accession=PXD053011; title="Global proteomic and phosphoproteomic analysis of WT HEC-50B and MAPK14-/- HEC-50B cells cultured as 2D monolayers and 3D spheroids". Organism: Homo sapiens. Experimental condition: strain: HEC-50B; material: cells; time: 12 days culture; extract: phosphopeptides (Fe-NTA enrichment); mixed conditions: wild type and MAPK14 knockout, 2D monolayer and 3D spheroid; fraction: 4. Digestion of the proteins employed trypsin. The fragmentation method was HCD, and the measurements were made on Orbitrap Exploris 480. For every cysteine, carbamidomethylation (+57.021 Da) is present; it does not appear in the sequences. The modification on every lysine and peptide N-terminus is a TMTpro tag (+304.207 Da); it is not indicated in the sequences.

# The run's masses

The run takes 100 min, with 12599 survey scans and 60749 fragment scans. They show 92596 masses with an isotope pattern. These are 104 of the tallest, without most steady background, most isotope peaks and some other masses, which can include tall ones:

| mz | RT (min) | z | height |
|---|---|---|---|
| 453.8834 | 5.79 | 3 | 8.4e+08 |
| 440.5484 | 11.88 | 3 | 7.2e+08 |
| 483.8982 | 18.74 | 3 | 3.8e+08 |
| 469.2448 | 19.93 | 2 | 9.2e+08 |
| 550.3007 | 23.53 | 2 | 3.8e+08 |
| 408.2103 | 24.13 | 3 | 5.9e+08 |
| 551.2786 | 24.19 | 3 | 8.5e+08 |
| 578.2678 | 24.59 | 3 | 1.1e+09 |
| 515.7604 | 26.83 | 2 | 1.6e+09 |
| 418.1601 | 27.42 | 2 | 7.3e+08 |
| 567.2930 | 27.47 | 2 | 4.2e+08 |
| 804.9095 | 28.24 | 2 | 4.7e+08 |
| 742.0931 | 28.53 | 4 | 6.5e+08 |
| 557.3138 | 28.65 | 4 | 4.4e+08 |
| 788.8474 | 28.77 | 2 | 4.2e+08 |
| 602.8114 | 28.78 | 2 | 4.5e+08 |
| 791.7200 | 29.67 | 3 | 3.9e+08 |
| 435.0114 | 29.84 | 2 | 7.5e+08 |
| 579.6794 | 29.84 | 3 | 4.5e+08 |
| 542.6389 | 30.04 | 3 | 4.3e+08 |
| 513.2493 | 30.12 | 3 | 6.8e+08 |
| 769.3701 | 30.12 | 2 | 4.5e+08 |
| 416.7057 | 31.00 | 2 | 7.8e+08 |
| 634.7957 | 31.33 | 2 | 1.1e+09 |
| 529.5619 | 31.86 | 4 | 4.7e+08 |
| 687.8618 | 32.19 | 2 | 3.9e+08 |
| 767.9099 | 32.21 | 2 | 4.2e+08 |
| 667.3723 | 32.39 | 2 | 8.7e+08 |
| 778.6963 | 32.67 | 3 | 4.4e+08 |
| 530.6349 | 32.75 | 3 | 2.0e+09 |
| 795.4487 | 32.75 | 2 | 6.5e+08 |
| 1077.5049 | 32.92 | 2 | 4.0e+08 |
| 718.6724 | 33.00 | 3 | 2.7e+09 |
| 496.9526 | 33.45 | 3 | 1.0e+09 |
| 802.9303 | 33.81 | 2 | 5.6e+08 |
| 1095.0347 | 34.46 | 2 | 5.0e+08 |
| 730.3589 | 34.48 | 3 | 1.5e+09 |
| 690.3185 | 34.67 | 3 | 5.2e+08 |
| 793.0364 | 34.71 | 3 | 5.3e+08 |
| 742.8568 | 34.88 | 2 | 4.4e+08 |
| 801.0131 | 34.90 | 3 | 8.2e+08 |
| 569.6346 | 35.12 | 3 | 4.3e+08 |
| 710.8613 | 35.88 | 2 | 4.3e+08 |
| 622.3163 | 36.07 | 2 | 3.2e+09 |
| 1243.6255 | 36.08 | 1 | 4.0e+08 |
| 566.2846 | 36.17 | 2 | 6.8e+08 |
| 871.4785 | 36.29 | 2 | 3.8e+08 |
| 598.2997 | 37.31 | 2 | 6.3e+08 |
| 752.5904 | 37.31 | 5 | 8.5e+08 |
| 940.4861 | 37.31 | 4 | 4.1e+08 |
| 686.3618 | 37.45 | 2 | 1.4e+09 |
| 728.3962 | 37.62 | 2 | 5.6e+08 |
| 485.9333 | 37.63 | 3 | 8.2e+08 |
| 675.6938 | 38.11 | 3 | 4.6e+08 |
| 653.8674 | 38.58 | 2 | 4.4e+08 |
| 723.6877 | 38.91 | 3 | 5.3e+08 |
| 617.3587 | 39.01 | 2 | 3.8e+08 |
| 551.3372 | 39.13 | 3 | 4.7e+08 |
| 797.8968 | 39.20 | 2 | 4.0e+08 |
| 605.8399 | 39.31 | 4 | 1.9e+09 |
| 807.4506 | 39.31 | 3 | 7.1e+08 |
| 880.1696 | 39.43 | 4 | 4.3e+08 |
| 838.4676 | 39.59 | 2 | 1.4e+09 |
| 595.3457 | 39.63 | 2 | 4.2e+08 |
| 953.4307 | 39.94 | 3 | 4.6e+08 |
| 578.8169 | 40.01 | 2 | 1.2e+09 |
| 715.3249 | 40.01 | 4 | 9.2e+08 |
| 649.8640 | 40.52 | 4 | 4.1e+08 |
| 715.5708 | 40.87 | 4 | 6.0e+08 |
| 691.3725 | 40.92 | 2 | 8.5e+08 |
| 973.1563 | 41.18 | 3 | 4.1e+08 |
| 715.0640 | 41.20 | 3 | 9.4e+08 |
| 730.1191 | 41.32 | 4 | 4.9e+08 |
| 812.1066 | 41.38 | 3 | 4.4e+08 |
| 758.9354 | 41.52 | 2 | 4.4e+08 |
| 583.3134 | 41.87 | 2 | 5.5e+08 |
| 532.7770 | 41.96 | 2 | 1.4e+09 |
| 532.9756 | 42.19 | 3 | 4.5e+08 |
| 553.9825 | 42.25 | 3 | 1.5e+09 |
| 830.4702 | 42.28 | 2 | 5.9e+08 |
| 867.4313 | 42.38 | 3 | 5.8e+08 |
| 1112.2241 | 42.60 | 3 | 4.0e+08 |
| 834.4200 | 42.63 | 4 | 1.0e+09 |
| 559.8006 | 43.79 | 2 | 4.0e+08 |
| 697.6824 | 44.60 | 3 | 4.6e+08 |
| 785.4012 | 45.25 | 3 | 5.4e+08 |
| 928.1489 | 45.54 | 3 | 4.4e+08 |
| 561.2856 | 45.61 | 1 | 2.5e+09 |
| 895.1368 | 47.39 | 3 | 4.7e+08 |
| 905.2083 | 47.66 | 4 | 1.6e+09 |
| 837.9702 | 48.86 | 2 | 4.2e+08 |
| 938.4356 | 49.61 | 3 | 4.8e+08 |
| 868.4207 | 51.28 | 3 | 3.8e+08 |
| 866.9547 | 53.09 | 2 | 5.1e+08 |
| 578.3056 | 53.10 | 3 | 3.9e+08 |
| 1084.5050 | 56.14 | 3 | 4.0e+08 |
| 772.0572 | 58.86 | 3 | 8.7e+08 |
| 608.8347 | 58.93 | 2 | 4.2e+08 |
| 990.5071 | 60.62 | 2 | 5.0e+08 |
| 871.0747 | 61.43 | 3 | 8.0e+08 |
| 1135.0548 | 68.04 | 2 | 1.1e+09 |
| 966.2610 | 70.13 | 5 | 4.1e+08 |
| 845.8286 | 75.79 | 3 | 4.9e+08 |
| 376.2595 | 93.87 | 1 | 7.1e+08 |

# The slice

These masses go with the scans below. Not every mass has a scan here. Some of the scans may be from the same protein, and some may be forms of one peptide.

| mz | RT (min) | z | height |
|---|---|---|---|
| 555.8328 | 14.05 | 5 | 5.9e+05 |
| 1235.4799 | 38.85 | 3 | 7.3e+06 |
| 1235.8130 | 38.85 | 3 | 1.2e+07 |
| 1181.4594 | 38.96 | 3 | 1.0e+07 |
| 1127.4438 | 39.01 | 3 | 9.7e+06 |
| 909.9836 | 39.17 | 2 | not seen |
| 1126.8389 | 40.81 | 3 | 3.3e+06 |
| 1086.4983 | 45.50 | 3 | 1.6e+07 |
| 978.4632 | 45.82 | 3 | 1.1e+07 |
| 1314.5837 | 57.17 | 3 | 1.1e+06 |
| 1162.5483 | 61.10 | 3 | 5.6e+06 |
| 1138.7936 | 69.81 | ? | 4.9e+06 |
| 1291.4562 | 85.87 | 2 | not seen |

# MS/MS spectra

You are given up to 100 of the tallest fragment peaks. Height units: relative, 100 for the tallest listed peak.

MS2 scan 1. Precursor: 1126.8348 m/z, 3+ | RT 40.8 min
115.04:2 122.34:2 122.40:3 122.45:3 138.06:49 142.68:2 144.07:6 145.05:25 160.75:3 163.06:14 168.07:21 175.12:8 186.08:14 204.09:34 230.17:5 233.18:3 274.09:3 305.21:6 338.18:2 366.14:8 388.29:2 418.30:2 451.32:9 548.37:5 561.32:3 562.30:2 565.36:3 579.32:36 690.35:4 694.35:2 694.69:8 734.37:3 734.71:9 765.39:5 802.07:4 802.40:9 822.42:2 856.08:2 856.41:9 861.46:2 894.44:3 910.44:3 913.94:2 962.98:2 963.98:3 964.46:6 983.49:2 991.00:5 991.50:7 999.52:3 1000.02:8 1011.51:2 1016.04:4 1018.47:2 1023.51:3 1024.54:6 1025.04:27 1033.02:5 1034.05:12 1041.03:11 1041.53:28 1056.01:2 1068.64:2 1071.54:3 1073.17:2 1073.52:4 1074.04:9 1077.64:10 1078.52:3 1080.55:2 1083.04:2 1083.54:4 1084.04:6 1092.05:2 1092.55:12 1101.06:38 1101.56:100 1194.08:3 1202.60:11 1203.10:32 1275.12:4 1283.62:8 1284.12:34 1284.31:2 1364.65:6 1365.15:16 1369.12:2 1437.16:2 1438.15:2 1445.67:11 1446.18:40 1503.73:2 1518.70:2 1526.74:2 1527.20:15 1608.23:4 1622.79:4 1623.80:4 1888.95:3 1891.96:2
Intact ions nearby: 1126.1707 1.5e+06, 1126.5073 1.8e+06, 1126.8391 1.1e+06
Marked peaks: 175.12 y1 +R, 338.18 y2 +Y, 579.32 y4 +QL, 694.35 y5 +D, 765.39 y6 +A, 894.44 y7 +E, 690.35 y11++, 1622.79 y13 +NE, 561.32 y4-H2O, 562.30 y4-NH3, 822.42 b12-NH3++, 138.06 ox HexNAc fragment, 144.07 ox HexNAc fragment, 168.07 ox HexNAc-2H2O, 186.08 ox HexNAc-H2O, 204.09 ox HexNAc, 366.14 ox HexHexNAc, 734.37 Y1+++, 802.07 Y2+++, 856.08 Y3+++, 999.52 Y0++, 1101.06 Y1++, 1202.60 Y2++, 1283.62 Y3++, 1364.65 Y4++, 1445.67 Y5++, 305.21 tag ion, 802.40 Y2+++ iso1, 1365.15 Y4++ iso1, 1623.80 y13 iso1
Call: ANESRLEEADQLYR carrying about 1378 Da of N-glycan of unsettled composition, taking the precursor as the M+2 isotope peak 90%
From: Protein O-mannosyl-transferase TMTC3 (TMTC3, Q6ZXV5)

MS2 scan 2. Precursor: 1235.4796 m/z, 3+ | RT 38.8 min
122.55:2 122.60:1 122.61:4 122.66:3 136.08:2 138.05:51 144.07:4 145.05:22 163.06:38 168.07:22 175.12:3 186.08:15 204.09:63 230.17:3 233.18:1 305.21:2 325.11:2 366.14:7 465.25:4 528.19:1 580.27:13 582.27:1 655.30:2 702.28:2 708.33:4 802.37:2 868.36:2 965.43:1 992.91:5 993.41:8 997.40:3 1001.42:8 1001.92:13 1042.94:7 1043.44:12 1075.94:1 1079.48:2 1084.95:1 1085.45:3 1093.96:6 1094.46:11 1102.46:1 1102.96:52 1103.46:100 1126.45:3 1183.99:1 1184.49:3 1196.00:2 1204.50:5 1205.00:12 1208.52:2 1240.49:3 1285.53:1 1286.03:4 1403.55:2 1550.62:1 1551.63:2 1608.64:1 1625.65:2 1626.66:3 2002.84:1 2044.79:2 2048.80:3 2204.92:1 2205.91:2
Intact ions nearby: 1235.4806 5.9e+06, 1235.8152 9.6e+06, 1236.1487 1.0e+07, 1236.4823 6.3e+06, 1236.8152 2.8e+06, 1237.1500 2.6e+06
Marked peaks: 175.12 y1 +R, 465.25 b1 +C, 580.27 b2 +D, 708.33 b3 +Q, 868.36 b4 +C, 997.40 b5 +E, 1126.45 b6 +E, 1240.49 b7 +N, 1403.55 b8 +Y, 1550.62 b9 +F, 582.27 y4-NH3, 138.05 ox HexNAc fragment, 144.07 ox HexNAc fragment, 168.07 ox HexNAc-2H2O, 186.08 ox HexNAc-H2O, 204.09 ox HexNAc, 366.14 ox HexHexNAc, 528.19 ox Hex2HexNAc, 1001.42 Y0++, 1102.96 Y1++, 1204.50 Y2++, 1285.53 Y3++, 2204.92 Y1, 136.08 imm Y, 305.21 tag ion, 1001.92 Y0++ iso1, 1103.46 Y1++ iso1, 1205.00 Y2++ iso1, 1286.03 Y3++ iso1, 1551.63 b9 iso1, 2205.91 Y1 iso1
Call: CDQCEENYFYN(HexNAc2Hex8)R 90%
From: Laminin subunit gamma-1 (LAMC1, P11047)

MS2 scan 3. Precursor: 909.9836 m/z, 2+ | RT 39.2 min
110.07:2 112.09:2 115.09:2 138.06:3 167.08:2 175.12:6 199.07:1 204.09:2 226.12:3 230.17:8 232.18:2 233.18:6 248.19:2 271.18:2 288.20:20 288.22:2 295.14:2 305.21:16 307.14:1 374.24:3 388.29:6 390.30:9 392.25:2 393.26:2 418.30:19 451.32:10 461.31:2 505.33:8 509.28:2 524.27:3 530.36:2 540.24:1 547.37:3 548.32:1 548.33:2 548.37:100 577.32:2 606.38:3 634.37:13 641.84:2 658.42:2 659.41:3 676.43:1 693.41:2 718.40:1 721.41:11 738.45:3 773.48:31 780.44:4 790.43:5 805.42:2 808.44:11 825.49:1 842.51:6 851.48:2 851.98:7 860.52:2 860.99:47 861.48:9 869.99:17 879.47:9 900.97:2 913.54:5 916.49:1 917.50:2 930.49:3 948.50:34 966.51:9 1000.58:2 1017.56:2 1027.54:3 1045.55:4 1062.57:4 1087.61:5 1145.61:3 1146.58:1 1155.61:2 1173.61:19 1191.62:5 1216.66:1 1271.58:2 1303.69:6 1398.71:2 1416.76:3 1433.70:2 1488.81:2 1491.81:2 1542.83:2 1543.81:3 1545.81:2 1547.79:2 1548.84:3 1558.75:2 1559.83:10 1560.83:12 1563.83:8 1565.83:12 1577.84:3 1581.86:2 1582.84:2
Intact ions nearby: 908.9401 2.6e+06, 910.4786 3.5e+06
Marked peaks: 451.32 y1 +K, 548.37 y2 +P, 676.43 y3 +Q, 773.48 y4 +P, 418.30 b1 +L, 505.33 b2 +S, 634.37 b3 +E, 721.41 b4 +S, 808.44 b5 +S, 879.47 b6 +A, 1271.58 b9 +S(ph)PQ, 530.36 y2-H2O, 658.42 y3-H2O, 659.41 y3-NH3, 842.51 y5-H3PO4, 913.54 y6-H3PO4, 1000.58 y7-H3PO4, 1087.61 y8-H3PO4, 1216.66 y9-H3PO4, 1303.69 y10-H3PO4, 790.43 b5-H2O, 948.50 b7-H3PO4, 1045.55 b8-H3PO4, 1173.61 b9-H3PO4, 390.30 a1, 606.38 a3, 693.41 a4, 780.44 a5, 851.48 a6, 860.99 prec-H3PO4++, 900.97 prec-H2O++, 226.12 int PQ, 305.21 tag ion
Call: LSESSAS(ph)PQPK 90%
From: MSL complex subunit 3 (MSL3, Q8N5Y2)

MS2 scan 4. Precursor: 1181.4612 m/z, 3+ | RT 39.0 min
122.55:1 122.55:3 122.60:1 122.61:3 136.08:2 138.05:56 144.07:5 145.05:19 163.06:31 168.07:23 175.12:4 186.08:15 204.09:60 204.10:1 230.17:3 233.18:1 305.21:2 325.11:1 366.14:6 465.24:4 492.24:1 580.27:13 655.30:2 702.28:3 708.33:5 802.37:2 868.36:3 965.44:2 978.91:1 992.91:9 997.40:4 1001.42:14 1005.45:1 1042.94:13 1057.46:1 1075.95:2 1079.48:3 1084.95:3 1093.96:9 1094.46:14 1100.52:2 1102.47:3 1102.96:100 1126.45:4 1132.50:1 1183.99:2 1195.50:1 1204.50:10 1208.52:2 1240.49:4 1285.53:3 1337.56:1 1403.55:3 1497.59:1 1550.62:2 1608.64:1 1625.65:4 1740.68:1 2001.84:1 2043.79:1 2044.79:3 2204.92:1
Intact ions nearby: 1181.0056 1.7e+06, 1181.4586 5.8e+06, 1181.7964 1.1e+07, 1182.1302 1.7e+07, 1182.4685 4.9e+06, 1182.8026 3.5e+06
Marked peaks: 175.12 y1 +R, 465.24 b1 +C, 580.27 b2 +D, 708.33 b3 +Q, 868.36 b4 +C, 997.40 b5 +E, 1126.45 b6 +E, 1240.49 b7 +N, 1403.55 b8 +Y, 1550.62 b9 +F, 138.05 ox HexNAc fragment, 144.07 ox HexNAc fragment, 168.07 ox HexNAc-2H2O, 186.08 ox HexNAc-H2O, 204.09 ox HexNAc, 366.14 ox HexHexNAc, 1001.42 Y0++, 1102.96 Y1++, 1204.50 Y2++, 1285.53 Y3++, 2001.84 Y0, 2204.92 Y1, 136.08 imm Y, 305.21 tag ion
Call: CDQCEENYFYN(HexNAc2Hex7)R 90%
From: Laminin subunit gamma-1 (LAMC1, P11047)

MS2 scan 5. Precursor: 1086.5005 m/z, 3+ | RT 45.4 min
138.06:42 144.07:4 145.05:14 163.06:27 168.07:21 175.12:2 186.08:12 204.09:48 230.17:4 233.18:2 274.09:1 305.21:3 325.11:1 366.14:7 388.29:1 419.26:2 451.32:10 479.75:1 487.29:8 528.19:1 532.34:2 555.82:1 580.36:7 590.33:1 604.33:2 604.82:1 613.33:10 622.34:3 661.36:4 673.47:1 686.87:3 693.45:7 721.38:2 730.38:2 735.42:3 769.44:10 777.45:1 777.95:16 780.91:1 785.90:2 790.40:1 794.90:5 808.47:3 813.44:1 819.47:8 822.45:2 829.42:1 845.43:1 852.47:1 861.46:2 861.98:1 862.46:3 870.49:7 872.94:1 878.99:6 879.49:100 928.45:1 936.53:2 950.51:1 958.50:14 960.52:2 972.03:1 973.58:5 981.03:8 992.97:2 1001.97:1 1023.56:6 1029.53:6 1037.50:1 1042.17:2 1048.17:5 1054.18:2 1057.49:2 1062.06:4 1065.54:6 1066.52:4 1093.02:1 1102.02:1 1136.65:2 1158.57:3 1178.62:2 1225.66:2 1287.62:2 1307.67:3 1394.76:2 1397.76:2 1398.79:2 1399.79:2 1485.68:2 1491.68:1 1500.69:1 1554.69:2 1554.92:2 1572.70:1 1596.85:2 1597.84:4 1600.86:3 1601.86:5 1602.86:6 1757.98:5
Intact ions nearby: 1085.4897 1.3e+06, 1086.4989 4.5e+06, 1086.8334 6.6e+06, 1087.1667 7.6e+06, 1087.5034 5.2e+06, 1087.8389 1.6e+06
Marked peaks: 451.32 y1 +K, 580.36 y2 +E, 693.45 y3 +L, 808.47 y4 +D, 936.53 y5 +Q, 1023.56 y6 +S, 1136.65 y7 +I, 419.26 b1 +N, 532.34 b2 +I, 862.46 b5 +SQD, 845.43 b5-NH3, 138.06 ox HexNAc fragment, 144.07 ox HexNAc fragment, 168.07 ox HexNAc-2H2O, 186.08 ox HexNAc-H2O, 204.09 ox HexNAc, 366.14 ox HexHexNAc, 528.19 ox Hex2HexNAc, 777.95 Y0++, 879.49 Y1++, 981.03 Y2++, 1062.06 Y3++, 1757.98 Y1, 305.21 tag ion
Call: N(HexNAc2Hex8)ISQDLEK 90%
From: Laminin subunit gamma-1 (LAMC1, P11047)

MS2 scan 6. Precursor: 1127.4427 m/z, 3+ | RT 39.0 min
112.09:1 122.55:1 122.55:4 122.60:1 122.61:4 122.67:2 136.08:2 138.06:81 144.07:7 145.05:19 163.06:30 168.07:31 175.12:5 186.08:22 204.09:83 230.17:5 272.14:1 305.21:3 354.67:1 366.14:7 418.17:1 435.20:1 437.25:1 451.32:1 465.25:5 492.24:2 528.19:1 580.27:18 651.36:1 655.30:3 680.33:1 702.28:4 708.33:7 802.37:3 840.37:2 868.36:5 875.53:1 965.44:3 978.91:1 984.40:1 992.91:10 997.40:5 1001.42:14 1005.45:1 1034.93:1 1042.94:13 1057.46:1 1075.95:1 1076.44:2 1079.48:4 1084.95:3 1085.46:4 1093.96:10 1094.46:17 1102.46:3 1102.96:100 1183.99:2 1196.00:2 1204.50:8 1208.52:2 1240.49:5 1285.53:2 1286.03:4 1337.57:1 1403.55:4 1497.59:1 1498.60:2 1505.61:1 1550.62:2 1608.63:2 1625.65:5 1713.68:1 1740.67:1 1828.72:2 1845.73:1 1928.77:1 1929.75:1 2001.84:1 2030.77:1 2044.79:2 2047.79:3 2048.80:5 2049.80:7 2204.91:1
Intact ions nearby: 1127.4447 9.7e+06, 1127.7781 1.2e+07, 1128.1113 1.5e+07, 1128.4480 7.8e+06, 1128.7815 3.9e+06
Marked peaks: 175.12 y1 +R, 1005.45 y7, 465.25 b1 +C, 580.27 b2 +D, 708.33 b3 +Q, 868.36 b4 +C, 997.40 b5 +E, 1240.49 b7 +EN, 1403.55 b8 +Y, 1550.62 b9 +F, 1713.68 b10 +Y, 272.14 y2-NH3, 435.20 y3-NH3, 437.25 a1, 680.33 a3, 840.37 a4, 138.06 ox HexNAc fragment, 144.07 ox HexNAc fragment, 168.07 ox HexNAc-2H2O, 186.08 ox HexNAc-H2O, 204.09 ox HexNAc, 366.14 ox HexHexNAc, 528.19 ox Hex2HexNAc, 1001.42 Y0++, 1102.96 Y1++, 1204.50 Y2++, 1285.53 Y3++, 2001.84 Y0, 2204.91 Y1, 112.09 imm R-NH3, 136.08 imm Y, 305.21 tag ion, 1286.03 Y3++ iso1
Call: CDQCEENYFYN(HexNAc2Hex6)R 90%
From: Laminin subunit gamma-1 (LAMC1, P11047)

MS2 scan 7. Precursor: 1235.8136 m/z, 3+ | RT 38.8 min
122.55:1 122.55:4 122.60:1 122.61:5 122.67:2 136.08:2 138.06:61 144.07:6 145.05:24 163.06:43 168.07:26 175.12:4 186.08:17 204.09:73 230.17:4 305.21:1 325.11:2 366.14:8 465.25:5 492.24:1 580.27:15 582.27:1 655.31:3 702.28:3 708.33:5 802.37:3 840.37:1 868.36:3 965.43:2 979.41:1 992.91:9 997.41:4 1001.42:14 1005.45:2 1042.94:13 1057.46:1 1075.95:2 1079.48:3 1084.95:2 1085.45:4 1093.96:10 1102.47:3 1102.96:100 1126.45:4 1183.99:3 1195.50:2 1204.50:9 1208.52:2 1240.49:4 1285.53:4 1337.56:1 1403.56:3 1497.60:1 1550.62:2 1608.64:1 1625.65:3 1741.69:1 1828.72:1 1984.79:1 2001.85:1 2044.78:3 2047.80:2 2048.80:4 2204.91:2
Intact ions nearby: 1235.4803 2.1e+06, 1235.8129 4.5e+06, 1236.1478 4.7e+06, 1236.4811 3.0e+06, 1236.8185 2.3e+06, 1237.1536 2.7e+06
Marked peaks: 175.12 y1 +R, 1005.45 y7, 465.25 b1 +C, 580.27 b2 +D, 708.33 b3 +Q, 868.36 b4 +C, 997.41 b5 +E, 1126.45 b6 +E, 1240.49 b7 +N, 1403.56 b8 +Y, 1550.62 b9 +F, 582.27 y4-NH3, 840.37 a4, 138.06 ox HexNAc fragment, 144.07 ox HexNAc fragment, 168.07 ox HexNAc-2H2O, 186.08 ox HexNAc-H2O, 204.09 ox HexNAc, 366.14 ox HexHexNAc, 1001.42 Y0++, 1102.96 Y1++, 1204.50 Y2++, 1285.53 Y3++, 2001.85 Y0, 2204.91 Y1, 136.08 imm Y, 305.21 tag ion
Call: CDQCEENYFYN(HexNAc2Hex8)R via the M+1 peak 90%
From: Laminin subunit gamma-1 (LAMC1, P11047)

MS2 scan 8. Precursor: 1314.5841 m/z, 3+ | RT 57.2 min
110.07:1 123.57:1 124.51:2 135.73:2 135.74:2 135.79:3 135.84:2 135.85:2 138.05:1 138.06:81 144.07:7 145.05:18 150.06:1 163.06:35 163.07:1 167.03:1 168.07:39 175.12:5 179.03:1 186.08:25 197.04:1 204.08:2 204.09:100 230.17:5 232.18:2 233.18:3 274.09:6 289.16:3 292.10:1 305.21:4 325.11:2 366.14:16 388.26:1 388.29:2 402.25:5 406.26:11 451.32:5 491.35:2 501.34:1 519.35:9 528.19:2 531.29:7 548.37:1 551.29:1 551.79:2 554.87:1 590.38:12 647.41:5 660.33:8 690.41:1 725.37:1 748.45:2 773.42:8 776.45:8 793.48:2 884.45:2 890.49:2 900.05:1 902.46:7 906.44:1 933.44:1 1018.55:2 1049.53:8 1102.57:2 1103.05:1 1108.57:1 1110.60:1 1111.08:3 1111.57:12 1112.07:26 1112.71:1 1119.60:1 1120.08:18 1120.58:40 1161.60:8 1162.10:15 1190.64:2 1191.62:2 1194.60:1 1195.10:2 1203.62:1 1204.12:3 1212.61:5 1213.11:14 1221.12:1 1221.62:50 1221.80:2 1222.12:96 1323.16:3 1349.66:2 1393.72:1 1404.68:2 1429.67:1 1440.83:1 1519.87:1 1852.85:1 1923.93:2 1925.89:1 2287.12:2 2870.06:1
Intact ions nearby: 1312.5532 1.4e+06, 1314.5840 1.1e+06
Marked peaks: 175.12 y1 +R, 289.16 y2 +N, 402.25 y3 +L, 531.29 y4 +E, 660.33 y5 +E, 773.42 y6 +I, 902.46 y7 +E, 1049.53 y8 +F, 1221.62 y10 +TA, 1349.66 y11 +Q, 406.26 b1 +T, 519.35 b2 +L, 590.38 b3 +A, 647.41 b4 +G, 776.45 b5 +E, 890.49 b6 +N, 1018.55 b7 +Q, 1119.60 b8 +T, 1190.64 b9 +A, 884.45 y7-H2O, 501.34 b2-H2O, 1102.57 b8-NH3, 491.35 a2, 748.45 a5, 138.06 ox HexNAc fragment, 144.07 ox HexNAc fragment, 168.07 ox HexNAc-2H2O, 186.08 ox HexNAc-H2O, 204.09 ox HexNAc, 366.14 ox HexHexNAc, 528.19 ox Hex2HexNAc, 1120.08 Y0++, 1323.16 Y2++, 305.21 tag ion, 1120.58 Y0++ iso1
Call: TLAGENQTAFEIEELNR with an N-glycan of about 1703 Da, composition not settled 90%
From: Laminin subunit gamma-1 (LAMC1, P11047)

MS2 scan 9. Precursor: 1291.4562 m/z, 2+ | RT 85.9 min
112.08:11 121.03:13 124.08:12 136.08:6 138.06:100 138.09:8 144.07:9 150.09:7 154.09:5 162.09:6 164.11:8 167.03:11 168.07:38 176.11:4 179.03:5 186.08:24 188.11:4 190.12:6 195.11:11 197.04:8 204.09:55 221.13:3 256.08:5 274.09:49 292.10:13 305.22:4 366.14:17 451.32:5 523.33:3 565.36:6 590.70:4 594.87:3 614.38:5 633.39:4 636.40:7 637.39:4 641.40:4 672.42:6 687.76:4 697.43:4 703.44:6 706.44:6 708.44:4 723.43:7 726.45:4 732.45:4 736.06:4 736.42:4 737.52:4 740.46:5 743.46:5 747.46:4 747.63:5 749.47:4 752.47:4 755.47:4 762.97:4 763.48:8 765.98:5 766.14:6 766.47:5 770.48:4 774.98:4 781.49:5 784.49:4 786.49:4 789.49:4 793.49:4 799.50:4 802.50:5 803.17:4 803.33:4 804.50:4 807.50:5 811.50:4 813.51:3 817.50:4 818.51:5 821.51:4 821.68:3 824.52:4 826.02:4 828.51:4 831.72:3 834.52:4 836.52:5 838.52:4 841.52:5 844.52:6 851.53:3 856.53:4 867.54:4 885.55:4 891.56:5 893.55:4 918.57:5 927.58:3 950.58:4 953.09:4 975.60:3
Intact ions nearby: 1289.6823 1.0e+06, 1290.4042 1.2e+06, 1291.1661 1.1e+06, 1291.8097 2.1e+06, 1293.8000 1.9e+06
Marked peaks: none
Call: no confident match

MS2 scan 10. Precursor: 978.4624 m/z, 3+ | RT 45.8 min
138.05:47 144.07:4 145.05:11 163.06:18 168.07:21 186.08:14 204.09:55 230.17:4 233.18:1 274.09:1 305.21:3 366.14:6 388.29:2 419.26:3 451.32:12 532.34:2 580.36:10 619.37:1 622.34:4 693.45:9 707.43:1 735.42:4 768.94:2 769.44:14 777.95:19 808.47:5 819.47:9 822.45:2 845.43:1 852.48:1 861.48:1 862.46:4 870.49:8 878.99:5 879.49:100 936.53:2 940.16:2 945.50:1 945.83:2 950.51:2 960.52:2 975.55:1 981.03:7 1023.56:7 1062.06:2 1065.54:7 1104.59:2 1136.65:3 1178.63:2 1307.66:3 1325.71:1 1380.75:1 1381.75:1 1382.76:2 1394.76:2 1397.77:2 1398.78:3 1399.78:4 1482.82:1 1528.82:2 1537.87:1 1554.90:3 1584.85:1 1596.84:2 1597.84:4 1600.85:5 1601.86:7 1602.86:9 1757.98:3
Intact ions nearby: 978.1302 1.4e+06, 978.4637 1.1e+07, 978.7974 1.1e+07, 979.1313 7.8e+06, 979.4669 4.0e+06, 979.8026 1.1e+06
Marked peaks: 451.32 y1 +K, 580.36 y2 +E, 693.45 y3 +L, 808.47 y4 +D, 936.53 y5 +Q, 1023.56 y6 +S, 1136.65 y7 +I, 419.26 b1 +N, 532.34 b2 +I, 619.37 b3 +S, 862.46 b5 +QD, 975.55 b6 +L, 1104.59 b7 +E, 845.43 b5-NH3, 138.05 ox HexNAc fragment, 144.07 ox HexNAc fragment, 168.07 ox HexNAc-2H2O, 186.08 ox HexNAc-H2O, 204.09 ox HexNAc, 366.14 ox HexHexNAc, 777.95 Y0++, 879.49 Y1++, 981.03 Y2++, 1062.06 Y3++, 1554.90 Y0, 1757.98 Y1, 305.21 tag ion
Call: N(HexNAc2Hex6)ISQDLEK 90%
From: Laminin subunit gamma-1 (LAMC1, P11047)

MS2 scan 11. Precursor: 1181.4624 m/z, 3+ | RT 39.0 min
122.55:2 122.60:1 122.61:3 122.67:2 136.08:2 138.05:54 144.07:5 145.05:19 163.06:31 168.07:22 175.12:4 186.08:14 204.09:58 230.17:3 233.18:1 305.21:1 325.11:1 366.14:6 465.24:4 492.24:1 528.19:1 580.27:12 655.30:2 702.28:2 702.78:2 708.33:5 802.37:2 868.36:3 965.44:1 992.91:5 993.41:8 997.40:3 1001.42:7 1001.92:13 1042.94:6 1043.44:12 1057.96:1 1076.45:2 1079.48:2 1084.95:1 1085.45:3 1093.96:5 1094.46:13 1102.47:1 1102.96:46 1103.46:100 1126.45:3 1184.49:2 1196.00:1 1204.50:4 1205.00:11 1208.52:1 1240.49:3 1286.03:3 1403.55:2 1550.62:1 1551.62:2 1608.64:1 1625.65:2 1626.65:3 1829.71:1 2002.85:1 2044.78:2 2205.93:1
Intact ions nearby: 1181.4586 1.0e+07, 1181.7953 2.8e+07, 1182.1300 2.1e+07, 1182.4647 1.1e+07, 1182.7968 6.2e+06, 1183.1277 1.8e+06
Marked peaks: 175.12 y1 +R, 465.24 b1 +C, 580.27 b2 +D, 708.33 b3 +Q, 868.36 b4 +C, 997.40 b5 +E, 1126.45 b6 +E, 1240.49 b7 +N, 1403.55 b8 +Y, 1550.62 b9 +F, 702.78 y10-H2O++, 138.05 ox HexNAc fragment, 144.07 ox HexNAc fragment, 168.07 ox HexNAc-2H2O, 186.08 ox HexNAc-H2O, 204.09 ox HexNAc, 366.14 ox HexHexNAc, 528.19 ox Hex2HexNAc, 1001.42 Y0++, 1102.96 Y1++, 1204.50 Y2++, 136.08 imm Y, 305.21 tag ion, 1001.92 Y0++ iso1, 1103.46 Y1++ iso1, 1205.00 Y2++ iso1, 1551.62 b9 iso1
Call: CDQCEENYFYN(HexNAc2Hex7)R 90%
From: Laminin subunit gamma-1 (LAMC1, P11047)

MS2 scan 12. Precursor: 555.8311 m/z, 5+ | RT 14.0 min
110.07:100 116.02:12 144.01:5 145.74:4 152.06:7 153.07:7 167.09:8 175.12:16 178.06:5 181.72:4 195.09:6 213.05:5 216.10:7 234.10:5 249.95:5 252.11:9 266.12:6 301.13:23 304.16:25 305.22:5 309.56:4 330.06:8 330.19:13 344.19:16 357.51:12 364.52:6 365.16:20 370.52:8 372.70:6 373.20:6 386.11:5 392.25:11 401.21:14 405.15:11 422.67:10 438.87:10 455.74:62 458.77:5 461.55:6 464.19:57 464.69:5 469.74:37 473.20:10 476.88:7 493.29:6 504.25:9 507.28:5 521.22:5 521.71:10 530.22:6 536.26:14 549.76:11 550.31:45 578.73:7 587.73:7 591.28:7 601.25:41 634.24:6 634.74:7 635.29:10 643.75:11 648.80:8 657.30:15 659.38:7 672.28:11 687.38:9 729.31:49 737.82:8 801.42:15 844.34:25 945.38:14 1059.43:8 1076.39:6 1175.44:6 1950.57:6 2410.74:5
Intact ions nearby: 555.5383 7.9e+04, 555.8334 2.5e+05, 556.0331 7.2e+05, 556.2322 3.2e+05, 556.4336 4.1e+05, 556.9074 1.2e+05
Marked peaks: 175.12 y1 +R, 304.16 y2 +E, 464.19 y3 +C, 601.25 y4 +H, 301.13 y4++, 672.28 y5 +A, 729.31 y6 +G, 365.16 y6++, 844.34 y7 +D, 422.67 y7++, 945.38 y8 +T, 473.20 y8++, 1059.43 y9 +N, 530.22 y9++, 587.73 y10++ +D, 392.25 b1 +S, 493.29 b2 +T, 550.31 b3 +G, 687.38 b4 +H, 344.19 b4++, 372.70 b5++ +G, 801.42 b6 +G, 401.21 b6++, 469.74 b7++ +H, 549.76 b8++ +C, 657.30 b10++ +TN, 464.69 y8-NH3++, 521.71 y9-NH3++, 578.73 y10-H2O++, 591.28 b9-H2O++, 659.38 a4, 167.09 int GH-CO, 195.09 int GH, 216.10 int TN, 252.11 int GHG, 266.12 int GAH, 110.07 imm H, 305.22 tag ion
Call: STGHGGHCTNCQDNTDGAHCER 99%
From: Laminin subunit gamma-1 (LAMC1, P11047)

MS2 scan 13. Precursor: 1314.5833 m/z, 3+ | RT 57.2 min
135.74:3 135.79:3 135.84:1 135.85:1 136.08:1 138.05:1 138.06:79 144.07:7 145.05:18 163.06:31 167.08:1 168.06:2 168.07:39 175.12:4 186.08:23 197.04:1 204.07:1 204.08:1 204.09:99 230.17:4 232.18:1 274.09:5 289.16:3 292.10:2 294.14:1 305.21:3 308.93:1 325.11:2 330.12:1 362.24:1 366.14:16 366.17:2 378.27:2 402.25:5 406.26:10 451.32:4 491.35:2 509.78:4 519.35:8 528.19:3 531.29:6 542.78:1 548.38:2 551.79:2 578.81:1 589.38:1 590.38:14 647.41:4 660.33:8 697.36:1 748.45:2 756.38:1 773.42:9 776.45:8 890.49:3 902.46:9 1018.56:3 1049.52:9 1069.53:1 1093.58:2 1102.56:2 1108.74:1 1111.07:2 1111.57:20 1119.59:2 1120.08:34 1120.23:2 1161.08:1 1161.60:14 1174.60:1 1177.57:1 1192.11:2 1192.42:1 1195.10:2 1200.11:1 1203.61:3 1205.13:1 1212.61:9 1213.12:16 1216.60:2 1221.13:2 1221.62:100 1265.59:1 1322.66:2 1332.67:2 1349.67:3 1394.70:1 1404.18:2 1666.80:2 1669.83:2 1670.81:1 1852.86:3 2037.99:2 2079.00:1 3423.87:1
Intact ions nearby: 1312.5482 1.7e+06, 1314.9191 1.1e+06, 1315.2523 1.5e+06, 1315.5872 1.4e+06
Marked peaks: 175.12 y1 +R, 289.16 y2 +N, 402.25 y3 +L, 531.29 y4 +E, 660.33 y5 +E, 773.42 y6 +I, 902.46 y7 +E, 1049.52 y8 +F, 1221.62 y10 +TA, 1349.67 y11 +Q, 406.26 b1 +T, 519.35 b2 +L, 590.38 b3 +A, 647.41 b4 +G, 776.45 b5 +E, 890.49 b6 +N, 1018.56 b7 +Q, 1119.59 b8 +T, 1203.61 y10-H2O, 1102.56 b8-NH3, 378.27 a1, 491.35 a2, 748.45 a5, 138.06 ox HexNAc fragment, 144.07 ox HexNAc fragment, 168.07 ox HexNAc-2H2O, 186.08 ox HexNAc-H2O, 204.09 ox HexNAc, 366.14 ox HexHexNAc, 528.19 ox Hex2HexNAc, 1120.08 Y0++, 1404.18 Y3++, 305.21 tag ion
Call: TLAGENQTAFEIEELNR with an N-glycan of about 1703 Da, composition not settled 90%
From: Laminin subunit gamma-1 (LAMC1, P11047)

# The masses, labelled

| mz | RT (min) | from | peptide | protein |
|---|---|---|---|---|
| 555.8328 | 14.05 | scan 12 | STGHGGHCTNCQDNTDGAHCER | LAMC1 |
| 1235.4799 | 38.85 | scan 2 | CDQCEENYFYN(HexNAc2Hex8)R | LAMC1 |
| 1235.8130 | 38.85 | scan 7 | CDQCEENYFYN(HexNAc2Hex8)R via the M+1 peak | LAMC1 |
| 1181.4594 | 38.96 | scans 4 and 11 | CDQCEENYFYN(HexNAc2Hex7)R | LAMC1 |
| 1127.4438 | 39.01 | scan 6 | CDQCEENYFYN(HexNAc2Hex6)R | LAMC1 |
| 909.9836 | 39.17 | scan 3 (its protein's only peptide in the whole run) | LSESSAS(ph)PQPK | MSL3 (rests on one peptide) |
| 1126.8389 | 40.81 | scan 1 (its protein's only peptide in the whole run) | ANESRLEEADQLYR carrying about 1378 Da of N-glycan of unsettled composition, taking the precursor as the M+2 isotope peak | TMTC3 (rests on one peptide) |
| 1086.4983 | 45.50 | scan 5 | N(HexNAc2Hex8)ISQDLEK | LAMC1 |
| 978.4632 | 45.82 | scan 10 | N(HexNAc2Hex6)ISQDLEK | LAMC1 |
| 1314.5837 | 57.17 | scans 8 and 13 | TLAGENQTAFEIEELNR with an N-glycan of about 1703 Da, composition not settled | LAMC1 |
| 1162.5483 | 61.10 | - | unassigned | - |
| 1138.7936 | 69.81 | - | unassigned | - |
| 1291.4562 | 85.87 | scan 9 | unassigned | - |

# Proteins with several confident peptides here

- Scans 2, 4, 5, 6, 7, 8, 10, 11, 12 and 13: 4 peptides of Laminin subunit gamma-1 (LAMC1, P11047). These scans cover residues 360-381, 1012-1023, 1218-1234 and 1241-1248 of its 1609 residues.